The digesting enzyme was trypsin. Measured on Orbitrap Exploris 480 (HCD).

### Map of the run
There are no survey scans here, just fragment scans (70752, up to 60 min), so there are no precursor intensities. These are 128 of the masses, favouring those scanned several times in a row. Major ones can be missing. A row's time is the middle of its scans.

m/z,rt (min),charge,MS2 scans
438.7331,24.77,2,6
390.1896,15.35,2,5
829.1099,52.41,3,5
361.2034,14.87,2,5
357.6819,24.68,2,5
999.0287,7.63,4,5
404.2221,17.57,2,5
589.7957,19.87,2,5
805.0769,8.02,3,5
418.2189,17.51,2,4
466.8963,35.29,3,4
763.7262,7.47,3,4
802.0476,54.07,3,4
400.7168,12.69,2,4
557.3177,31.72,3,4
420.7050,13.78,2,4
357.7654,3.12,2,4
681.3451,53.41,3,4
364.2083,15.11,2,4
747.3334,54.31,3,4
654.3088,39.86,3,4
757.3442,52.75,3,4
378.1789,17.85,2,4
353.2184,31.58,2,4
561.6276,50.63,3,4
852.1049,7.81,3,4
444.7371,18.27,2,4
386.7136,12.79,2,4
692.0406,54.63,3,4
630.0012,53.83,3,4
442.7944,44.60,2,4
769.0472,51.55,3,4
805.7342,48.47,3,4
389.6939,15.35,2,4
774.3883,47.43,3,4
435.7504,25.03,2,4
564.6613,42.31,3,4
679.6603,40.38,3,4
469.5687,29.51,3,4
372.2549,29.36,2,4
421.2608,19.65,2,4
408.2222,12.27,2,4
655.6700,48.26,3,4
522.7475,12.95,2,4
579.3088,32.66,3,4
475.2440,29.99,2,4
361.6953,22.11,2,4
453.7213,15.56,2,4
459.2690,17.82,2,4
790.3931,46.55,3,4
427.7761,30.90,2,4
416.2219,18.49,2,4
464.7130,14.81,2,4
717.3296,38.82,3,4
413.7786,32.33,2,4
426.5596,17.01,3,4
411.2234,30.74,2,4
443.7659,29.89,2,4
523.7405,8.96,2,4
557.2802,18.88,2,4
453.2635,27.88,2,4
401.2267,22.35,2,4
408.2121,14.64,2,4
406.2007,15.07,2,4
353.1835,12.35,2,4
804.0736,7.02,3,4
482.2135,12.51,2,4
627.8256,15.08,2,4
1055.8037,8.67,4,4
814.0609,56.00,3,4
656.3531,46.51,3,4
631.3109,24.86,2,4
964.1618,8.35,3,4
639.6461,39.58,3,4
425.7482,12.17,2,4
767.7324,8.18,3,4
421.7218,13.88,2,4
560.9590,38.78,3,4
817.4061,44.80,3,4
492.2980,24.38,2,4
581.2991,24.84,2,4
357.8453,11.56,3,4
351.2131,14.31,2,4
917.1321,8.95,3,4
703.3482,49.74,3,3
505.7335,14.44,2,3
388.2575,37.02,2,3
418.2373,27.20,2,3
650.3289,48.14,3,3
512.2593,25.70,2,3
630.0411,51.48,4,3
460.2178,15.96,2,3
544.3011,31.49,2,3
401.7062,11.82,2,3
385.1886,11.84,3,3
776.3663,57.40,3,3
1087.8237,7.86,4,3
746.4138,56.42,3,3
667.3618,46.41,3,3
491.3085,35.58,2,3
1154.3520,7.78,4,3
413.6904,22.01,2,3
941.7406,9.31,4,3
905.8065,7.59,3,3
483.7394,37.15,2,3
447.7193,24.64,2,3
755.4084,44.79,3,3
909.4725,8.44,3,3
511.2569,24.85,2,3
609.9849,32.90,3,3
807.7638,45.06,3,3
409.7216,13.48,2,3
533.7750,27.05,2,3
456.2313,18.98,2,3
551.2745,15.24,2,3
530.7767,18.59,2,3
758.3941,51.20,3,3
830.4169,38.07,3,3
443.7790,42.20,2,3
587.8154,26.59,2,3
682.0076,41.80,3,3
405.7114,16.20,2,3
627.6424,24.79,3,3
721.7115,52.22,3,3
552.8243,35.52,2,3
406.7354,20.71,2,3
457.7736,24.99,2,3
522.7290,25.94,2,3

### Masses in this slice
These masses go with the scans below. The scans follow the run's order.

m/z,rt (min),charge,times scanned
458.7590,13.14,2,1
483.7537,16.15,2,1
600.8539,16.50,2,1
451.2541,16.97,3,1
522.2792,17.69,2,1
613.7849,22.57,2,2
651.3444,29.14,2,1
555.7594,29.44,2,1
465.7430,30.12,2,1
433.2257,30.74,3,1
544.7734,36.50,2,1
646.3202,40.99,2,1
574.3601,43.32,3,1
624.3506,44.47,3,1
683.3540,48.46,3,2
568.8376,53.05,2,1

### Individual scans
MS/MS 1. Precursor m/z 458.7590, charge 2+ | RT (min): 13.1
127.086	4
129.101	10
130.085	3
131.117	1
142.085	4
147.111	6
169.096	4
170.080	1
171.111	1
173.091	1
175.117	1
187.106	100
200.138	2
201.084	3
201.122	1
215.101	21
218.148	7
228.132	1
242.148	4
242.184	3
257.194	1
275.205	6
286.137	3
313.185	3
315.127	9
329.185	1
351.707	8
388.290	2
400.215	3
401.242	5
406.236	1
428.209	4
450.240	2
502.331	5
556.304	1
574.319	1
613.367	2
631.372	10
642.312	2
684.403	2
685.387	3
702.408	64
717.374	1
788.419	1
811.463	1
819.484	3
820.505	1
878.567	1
Proposed peptide: DVAENLKK (secure, 99%)
Matched peaks: y1-H2O+ = 129.101, y1-NH3+ = 130.085, y1+ = 147.111, internal VA = 171.111, internal AE-CO = 173.091, a2+ = 187.106, internal NL-CO = 200.138, internal AE = 201.084, b2+ = 215.101, internal NL = 228.132, internal LK = 242.184, y2-H2O+ = 257.194, y2+ = 275.205, b3+ = 286.137, internal AEN = 315.127, y6++ = 351.707, y3+ = 388.290, y7++ = 401.242, internal AENL = 428.209, prec-NH3++ = 450.240, y4+ = 502.331, y5-H2O+ = 613.367, y5+ = 631.372, y6-H2O+ = 684.403, y6-NH3+ = 685.387, y6+ = 702.408

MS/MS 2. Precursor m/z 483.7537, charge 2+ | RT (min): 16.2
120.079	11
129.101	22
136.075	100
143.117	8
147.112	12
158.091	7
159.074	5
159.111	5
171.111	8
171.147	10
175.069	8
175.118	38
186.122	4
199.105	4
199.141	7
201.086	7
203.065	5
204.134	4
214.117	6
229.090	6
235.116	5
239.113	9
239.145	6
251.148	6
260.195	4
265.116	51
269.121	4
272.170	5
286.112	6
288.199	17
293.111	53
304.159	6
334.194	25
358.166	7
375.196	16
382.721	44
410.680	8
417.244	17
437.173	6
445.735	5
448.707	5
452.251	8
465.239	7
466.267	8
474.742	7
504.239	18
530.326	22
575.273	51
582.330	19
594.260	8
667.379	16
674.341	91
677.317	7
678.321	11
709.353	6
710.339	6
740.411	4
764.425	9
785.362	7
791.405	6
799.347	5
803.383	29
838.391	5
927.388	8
Proposed peptide: DSPHIIER (secure, 99%)
Matched peaks: y1-NH3+ = 158.091, a2+ = 175.069, y1+ = 175.118, b2+ = 203.065, y2+ = 304.159, y5++ = 334.194, y6++ = 382.721, y3+ = 417.244, b4+ = 437.173, prec-H2O++ = 474.742, y4+ = 530.326, y5+ = 667.379

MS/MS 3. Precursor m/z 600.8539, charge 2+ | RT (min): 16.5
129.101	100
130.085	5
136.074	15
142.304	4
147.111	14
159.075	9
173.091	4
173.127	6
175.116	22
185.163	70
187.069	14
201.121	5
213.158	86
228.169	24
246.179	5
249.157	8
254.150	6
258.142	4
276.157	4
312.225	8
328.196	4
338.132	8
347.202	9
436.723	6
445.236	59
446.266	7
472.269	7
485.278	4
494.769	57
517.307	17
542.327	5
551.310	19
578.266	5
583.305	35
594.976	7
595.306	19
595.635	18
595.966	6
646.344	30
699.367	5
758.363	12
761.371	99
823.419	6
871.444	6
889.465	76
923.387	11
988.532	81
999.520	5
Proposed peptide: VIVKDEAVTAR (secure, 99%)
Matched peaks: internal TA = 173.091, internal VT-CO = 173.127, y1+ = 175.116, a2+ = 185.163, internal VT = 201.121, b2+ = 213.158, internal VK = 228.169, b3+ = 312.225, y3+ = 347.202, y8-NH3++ = 436.723, y8++ = 445.236, y4+ = 446.266, y9++ = 494.769, y5+ = 517.307, y10++ = 551.310, y6+ = 646.344, y7+ = 761.371, y8+ = 889.465, y9+ = 988.532

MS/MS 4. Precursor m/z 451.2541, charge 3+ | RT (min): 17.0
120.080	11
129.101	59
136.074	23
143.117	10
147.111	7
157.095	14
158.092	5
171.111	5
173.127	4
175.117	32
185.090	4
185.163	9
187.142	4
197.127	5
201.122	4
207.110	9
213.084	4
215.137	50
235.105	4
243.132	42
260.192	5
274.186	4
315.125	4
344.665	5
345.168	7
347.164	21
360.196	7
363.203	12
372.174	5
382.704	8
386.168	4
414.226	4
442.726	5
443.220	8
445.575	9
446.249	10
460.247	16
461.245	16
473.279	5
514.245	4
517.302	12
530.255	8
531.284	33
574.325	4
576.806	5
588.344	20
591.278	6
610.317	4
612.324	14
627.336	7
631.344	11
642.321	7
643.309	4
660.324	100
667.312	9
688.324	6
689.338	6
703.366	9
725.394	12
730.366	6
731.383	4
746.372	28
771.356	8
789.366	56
Proposed peptide: KADQALHAATGLR (secure, 99%)
Matched peaks: y1-NH3+ = 158.092, y1+ = 175.117, y7++ = 363.203, b7++ = 382.704, b4+ = 443.220, prec-NH3+++ = 445.575, y9-H2O++ = 446.249, y5+ = 517.302, y11++ = 576.806, y6+ = 588.344, b6-NH3+ = 610.317, y12++ = 612.324, b6+ = 627.336, y7+ = 725.394

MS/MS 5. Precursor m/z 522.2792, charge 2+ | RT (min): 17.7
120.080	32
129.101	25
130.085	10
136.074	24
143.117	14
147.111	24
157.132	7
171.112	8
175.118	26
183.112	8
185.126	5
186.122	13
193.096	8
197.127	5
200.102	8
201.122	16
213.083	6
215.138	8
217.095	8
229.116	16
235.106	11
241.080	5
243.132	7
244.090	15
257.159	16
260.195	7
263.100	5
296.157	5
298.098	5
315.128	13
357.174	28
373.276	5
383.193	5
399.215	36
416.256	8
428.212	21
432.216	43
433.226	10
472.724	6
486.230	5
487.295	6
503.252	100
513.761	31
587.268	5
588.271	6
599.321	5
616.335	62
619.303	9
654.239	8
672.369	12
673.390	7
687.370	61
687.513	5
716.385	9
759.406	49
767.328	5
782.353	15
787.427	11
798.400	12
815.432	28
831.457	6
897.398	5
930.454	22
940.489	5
Proposed peptide: LDQAIAGAER (secure, 99%)
Matched peaks: internal AI-CO = 157.132, y1+ = 175.118, internal AI = 185.126, internal QA = 200.102, a2+ = 201.122, b2+ = 229.116, internal DQ = 244.090, internal DQA = 315.128, b3+ = 357.174, y8-H2O++ = 399.215, b4+ = 428.212, y4+ = 432.216, y5-NH3+ = 486.230, y5+ = 503.252, prec-NH3++ = 513.761, y6+ = 616.335, y7+ = 687.370, y8-NH3+ = 798.400, y8+ = 815.432, y9+ = 930.454

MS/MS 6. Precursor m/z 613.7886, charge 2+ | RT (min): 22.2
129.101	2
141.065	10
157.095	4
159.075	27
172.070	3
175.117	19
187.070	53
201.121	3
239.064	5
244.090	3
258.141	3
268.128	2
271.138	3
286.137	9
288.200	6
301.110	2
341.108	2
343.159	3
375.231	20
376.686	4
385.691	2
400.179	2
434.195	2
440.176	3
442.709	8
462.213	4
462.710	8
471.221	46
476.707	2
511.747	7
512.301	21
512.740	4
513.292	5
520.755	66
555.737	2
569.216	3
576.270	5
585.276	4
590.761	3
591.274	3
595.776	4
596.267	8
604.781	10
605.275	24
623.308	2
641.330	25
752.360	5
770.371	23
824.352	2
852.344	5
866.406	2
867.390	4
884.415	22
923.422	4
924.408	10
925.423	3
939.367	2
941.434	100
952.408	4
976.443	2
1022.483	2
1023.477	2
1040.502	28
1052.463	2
Proposed peptide: GEVGNEEHSLR (secure, 99%)
Matched peaks: internal VG-CO = 129.101, internal VG = 157.095, a2+ = 159.075, internal GN = 172.070, y1+ = 175.117, b2+ = 187.070, internal SL = 201.121, internal NE = 244.090, a3+ = 258.141, b3-H2O+ = 268.128, internal VGN = 271.138, b3+ = 286.137, y2+ = 288.200, internal GNE = 301.110, b4+ = 343.159, y3+ = 375.231, y6-H2O++ = 376.686, y6++ = 385.691, internal EVGN = 400.179, y7-NH3++ = 434.195, b5-NH3+ = 440.176, y7++ = 442.709, y8-H2O++ = 462.213, y8-NH3++ = 462.710, y8++ = 471.221, y9-H2O++ = 511.747, y9++ = 520.755, b6-NH3+ = 569.216, y10-H2O++ = 576.270, y10++ = 585.276, prec-H2O++ = 604.781, prec-NH3++ = 605.275, y5+ = 641.330, y6-H2O+ = 752.360, y6+ = 770.371, b8+ = 852.344, y7-H2O+ = 866.406, y7-NH3+ = 867.390, y7+ = 884.415, y8-H2O+ = 923.422, y8-NH3+ = 924.408, b9+ = 939.367, y8+ = 941.434, y9-H2O+ = 1022.483, y9-NH3+ = 1023.477, y9+ = 1040.502, b10+ = 1052.463

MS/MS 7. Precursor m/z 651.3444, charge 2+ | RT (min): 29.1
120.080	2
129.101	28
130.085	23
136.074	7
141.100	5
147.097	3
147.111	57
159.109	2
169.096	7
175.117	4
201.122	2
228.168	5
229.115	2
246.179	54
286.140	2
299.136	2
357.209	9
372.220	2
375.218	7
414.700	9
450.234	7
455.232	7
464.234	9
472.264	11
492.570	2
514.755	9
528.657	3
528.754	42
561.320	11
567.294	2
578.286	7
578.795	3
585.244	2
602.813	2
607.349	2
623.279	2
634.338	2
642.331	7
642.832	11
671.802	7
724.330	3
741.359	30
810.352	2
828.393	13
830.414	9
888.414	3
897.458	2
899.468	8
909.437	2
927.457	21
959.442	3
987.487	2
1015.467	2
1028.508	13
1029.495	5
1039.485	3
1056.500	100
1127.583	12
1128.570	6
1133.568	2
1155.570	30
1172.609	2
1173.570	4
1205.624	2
Proposed peptide: PAFRPGDSVEVK (secure, 99%)
Matched peaks: Imm-F = 120.080, y1-H2O+ = 129.101, y1-NH3+ = 130.085, a2+ = 141.100, y1+ = 147.111, b2+ = 169.096, internal VE-CO = 201.122, y2-H2O+ = 228.168, internal VE = 229.115, y2+ = 246.179, y3-H2O+ = 357.209, y3+ = 375.218, b8++ = 414.700, b4-NH3+ = 455.232, b9++ = 464.234, b4+ = 472.264, b10++ = 528.754, y5+ = 561.320, y10++ = 567.294, b11++ = 578.286, internal PGDSVE = 585.244, y11++ = 602.813, prec-H2O++ = 642.331, prec-NH3++ = 642.832, b7-NH3+ = 724.330, b7+ = 741.359, b8+ = 828.393, y8+ = 830.414, a9+ = 899.468, b9-H2O+ = 909.437, b9+ = 927.457, a10+ = 1028.508, b10-NH3+ = 1039.485, b10+ = 1056.500, y10+ = 1133.568, b11+ = 1155.570

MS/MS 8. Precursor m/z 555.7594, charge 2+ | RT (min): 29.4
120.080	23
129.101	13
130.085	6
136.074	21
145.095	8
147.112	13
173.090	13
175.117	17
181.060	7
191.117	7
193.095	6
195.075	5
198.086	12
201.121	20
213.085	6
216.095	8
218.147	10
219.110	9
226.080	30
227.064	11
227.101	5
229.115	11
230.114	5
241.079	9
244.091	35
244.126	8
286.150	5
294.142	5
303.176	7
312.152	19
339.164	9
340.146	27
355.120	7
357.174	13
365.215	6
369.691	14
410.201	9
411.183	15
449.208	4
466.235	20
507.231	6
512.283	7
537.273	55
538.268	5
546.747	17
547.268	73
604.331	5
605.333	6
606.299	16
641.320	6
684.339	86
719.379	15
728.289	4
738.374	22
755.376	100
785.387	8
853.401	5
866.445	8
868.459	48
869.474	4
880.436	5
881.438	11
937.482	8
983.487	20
Proposed peptide: QEDPEFFAK (secure, 99%)
Matched peaks: Imm-F = 120.080, y1-H2O+ = 129.101, y1-NH3+ = 130.085, y1+ = 147.112, y2-NH3+ = 201.121, y2+ = 218.147, a2+ = 230.114, b2-NH3+ = 241.079, b3-H2O+ = 355.120, y3+ = 365.215, y6++ = 369.691, y4+ = 512.283, prec-H2O++ = 546.747, y5+ = 641.320, b6-H2O+ = 728.289, y6+ = 738.374, y7+ = 853.401
Likely also present: QDIAFAYQR (2+), giving y1+ = 175.117, b2+ = 244.091, y2+ = 303.176, b3+ = 357.174, y3+ = 466.235, y4+ = 537.273, y5+ = 684.339, y6+ = 755.376, y7+ = 868.459, y8+ = 983.487

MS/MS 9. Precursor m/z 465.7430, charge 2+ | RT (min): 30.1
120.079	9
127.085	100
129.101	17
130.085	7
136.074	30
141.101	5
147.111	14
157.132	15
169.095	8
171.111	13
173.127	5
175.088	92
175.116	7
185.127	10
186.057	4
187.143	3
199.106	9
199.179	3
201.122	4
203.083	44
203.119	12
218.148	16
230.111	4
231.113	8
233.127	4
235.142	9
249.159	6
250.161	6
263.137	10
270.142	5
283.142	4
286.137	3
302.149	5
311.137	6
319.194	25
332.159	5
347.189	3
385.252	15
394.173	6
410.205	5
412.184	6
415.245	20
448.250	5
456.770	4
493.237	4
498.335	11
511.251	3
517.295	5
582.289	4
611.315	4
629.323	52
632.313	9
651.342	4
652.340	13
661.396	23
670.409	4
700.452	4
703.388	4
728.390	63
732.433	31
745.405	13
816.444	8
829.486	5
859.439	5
Proposed peptide: AMVYFTAK (secure, 99%)
Matched peaks: Imm-F = 120.079, y1-H2O+ = 129.101, y1-NH3+ = 130.085, Imm-Y = 136.074, y1+ = 147.111, a2+ = 175.088, y2-NH3+ = 201.122, b2+ = 203.083, internal MV-CO = 203.119, y2+ = 218.148, internal MV = 231.113, internal VY-CO = 235.142, internal VY = 263.137, internal YF-CO = 283.142, b3+ = 302.149, internal YF = 311.137, y3+ = 319.194, internal MVY = 394.173, internal VYF = 410.205, internal YFT = 412.184, y4-H2O+ = 448.250, internal VYFT = 511.251, y5-H2O+ = 611.315, y5+ = 629.323, y6+ = 728.390
Likely also present: TPAYIPIR (2+), giving y1+ = 175.116, b2+ = 199.106, b3+ = 270.142, y3+ = 385.252, y4+ = 498.335, y5+ = 661.396, y6+ = 732.433, y7+ = 829.486

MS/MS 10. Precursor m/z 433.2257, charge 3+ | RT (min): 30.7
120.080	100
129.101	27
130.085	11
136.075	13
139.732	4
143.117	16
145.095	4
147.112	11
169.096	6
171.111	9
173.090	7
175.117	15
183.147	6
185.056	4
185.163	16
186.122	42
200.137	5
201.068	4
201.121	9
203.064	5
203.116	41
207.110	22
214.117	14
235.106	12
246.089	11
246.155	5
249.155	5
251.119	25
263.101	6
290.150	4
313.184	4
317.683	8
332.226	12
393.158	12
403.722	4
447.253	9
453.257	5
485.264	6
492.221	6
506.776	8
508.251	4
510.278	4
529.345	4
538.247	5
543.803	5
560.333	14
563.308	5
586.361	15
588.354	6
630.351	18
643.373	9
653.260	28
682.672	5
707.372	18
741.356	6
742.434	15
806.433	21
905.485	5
Proposed peptide: FMNVVM(ox)LDGKK (secure, 99%)
Matched peaks: Imm-F = 120.080, y1-H2O+ = 129.101, y1-NH3+ = 130.085, y1+ = 147.112, a2+ = 251.119, internal NVV = 313.184, y3+ = 332.226, b3+ = 393.158, y7++ = 403.722, y4+ = 447.253, y8++ = 453.257, b4+ = 492.221, y9++ = 510.278, y5+ = 560.333, y6-CH4SO+ = 643.373, y6+ = 707.372, y7+ = 806.433

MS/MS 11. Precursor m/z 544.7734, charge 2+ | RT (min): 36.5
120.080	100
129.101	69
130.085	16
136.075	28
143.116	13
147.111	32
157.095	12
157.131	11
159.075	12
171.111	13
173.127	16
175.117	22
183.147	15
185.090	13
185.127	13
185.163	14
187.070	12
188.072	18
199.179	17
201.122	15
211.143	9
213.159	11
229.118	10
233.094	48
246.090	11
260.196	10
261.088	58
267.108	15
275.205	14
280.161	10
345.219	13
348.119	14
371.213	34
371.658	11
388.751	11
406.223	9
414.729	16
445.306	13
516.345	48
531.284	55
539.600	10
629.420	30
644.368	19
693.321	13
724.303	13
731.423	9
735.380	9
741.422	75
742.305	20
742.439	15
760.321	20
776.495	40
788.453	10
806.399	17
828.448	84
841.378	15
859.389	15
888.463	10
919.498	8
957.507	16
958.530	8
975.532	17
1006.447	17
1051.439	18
Proposed peptide: MESPLGELGR (secure, 99%)
Matched peaks: y1+ = 175.117, a2+ = 233.094, b2+ = 261.088, y3+ = 345.219, b3+ = 348.119, y7++ = 371.213, y8++ = 414.729, y5+ = 531.284, y6+ = 644.368, y7+ = 741.422, y8+ = 828.448

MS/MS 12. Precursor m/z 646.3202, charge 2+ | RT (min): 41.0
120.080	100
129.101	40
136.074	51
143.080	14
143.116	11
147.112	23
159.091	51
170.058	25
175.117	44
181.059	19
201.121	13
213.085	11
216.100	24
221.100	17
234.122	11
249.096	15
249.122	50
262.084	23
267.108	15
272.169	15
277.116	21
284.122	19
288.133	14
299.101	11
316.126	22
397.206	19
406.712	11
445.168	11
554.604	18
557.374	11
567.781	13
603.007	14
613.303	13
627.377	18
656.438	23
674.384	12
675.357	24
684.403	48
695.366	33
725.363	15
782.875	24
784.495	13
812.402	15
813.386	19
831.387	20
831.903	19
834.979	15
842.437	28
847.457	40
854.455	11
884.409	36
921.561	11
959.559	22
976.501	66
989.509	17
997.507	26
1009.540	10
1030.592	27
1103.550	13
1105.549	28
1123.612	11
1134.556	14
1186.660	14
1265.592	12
Proposed peptide: WEEYGPELLR (secure, 99%)
Matched peaks: Imm-Y = 136.074, Imm-W = 159.091, y1+ = 175.117, internal GPE = 284.122, a2+ = 288.133, b2+ = 316.126, internal GPEL = 397.206, b3+ = 445.168, y5+ = 627.377, y6+ = 684.403, y7+ = 847.457, y8+ = 976.501, y9+ = 1105.549

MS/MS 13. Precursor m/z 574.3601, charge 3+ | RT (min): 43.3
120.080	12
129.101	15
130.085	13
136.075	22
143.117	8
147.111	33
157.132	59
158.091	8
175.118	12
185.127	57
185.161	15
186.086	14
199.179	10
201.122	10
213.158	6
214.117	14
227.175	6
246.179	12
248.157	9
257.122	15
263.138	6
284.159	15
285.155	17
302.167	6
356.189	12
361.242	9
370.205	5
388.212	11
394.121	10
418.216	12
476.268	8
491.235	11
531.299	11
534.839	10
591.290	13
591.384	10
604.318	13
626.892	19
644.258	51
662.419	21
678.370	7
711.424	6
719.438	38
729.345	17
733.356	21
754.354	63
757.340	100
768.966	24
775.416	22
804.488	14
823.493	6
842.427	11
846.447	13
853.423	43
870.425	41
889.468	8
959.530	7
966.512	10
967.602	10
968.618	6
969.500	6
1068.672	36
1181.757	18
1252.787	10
Proposed peptide: LAVNAAITLERPLLVK (secure, 99%)
Matched peaks: y1-H2O+ = 129.101, y1-NH3+ = 130.085, y1+ = 147.111, a2+ = 157.132, b2+ = 185.127, y2+ = 246.179, internal NAA = 257.122, internal AVN = 285.155, internal AVNA = 356.189, internal NAAI = 370.205, y9++ = 534.839, y10++ = 591.384, y11++ = 626.892, y12++ = 662.419, y13++ = 719.438, y14++ = 768.966, y15++ = 804.488, y9+ = 1068.672, y10+ = 1181.757, y11+ = 1252.787

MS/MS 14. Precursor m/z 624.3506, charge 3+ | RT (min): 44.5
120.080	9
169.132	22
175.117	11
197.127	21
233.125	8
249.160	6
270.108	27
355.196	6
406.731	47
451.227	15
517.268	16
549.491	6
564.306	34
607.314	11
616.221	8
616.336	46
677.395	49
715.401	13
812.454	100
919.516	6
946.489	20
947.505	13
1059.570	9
Proposed peptide: AEHLLLPGDIPVVQVDR (secure, 99%)
Matched peaks: internal PV-CO = 169.132, y1+ = 175.117, internal PV = 197.127, internal PGD = 270.108, y7++ = 406.731, b4+ = 451.227, y4+ = 517.268, b5+ = 564.306, y5+ = 616.336, b6+ = 677.395, y6+ = 715.401, y7+ = 812.454, b9+ = 946.489, b10+ = 1059.570

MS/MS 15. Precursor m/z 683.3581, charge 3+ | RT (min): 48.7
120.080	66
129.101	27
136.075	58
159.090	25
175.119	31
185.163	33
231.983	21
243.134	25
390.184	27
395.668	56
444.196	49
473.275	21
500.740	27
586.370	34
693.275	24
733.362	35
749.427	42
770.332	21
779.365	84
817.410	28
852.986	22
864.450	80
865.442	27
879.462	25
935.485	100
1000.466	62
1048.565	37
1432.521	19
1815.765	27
Proposed peptide: YRDEEPPLIADYIQAVR (probable, 90%)
Matched peaks: Imm-Y = 136.075, y1+ = 175.119, b6++ = 395.668, b7++ = 444.196, y4+ = 473.275, b8++ = 500.740, y5+ = 586.370, b5+ = 693.275, y6+ = 749.427, b13-H2O++ = 779.365, y7+ = 864.450, y8+ = 935.485, b8+ = 1000.466, y9+ = 1048.565

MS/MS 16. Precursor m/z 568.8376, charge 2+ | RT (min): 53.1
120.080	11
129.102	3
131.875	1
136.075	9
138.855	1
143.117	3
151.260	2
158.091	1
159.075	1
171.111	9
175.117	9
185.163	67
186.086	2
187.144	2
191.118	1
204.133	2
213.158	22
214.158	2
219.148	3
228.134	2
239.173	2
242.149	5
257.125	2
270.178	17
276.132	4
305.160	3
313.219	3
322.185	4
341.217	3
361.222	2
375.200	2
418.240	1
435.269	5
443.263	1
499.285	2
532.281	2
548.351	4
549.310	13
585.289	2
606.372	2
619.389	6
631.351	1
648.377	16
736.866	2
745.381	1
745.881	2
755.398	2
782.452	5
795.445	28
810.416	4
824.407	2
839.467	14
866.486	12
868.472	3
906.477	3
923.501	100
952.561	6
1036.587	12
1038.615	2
Proposed peptide: VLGAFVNLFR via the M+1 peak (secure, 99%)
Matched peaks: Imm-F = 120.080, internal LG-CO = 143.117, y1-NH3+ = 158.091, internal LG = 171.111, y1+ = 175.117, a2+ = 185.163, b2+ = 213.158, internal NL = 228.134, internal LGA = 242.149, b3+ = 270.178, internal GAF = 276.132, y2-NH3+ = 305.160, a4+ = 313.219, y2+ = 322.185, b4+ = 341.217, internal NLF = 375.200, y3-NH3+ = 418.240, y3+ = 435.269, y4-NH3+ = 532.281, y4+ = 549.310, y5-NH3+ = 631.351, y5+ = 648.377, y6+ = 795.445, y7+ = 866.486, y8-NH3+ = 906.477, y8+ = 923.501, y9+ = 1036.587

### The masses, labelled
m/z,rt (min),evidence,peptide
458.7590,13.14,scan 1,DVAENLKK
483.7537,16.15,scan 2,DSPHIIER
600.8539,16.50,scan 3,VIVKDEAVTAR
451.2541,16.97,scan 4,KADQALHAATGLR
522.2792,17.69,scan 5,LDQAIAGAER
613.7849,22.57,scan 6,GEVGNEEHSLR
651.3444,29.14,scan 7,PAFRPGDSVEVK
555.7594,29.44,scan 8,QEDPEFFAK
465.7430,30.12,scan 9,AMVYFTAK
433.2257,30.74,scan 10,FMNVVM(ox)LDGKK
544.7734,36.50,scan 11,MESPLGELGR
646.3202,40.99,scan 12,WEEYGPELLR
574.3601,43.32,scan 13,LAVNAAITLERPLLVK
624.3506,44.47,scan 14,AEHLLLPGDIPVVQVDR
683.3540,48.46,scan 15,YRDEEPPLIADYIQAVR
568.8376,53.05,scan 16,VLGAFVNLFR via the M+1 peak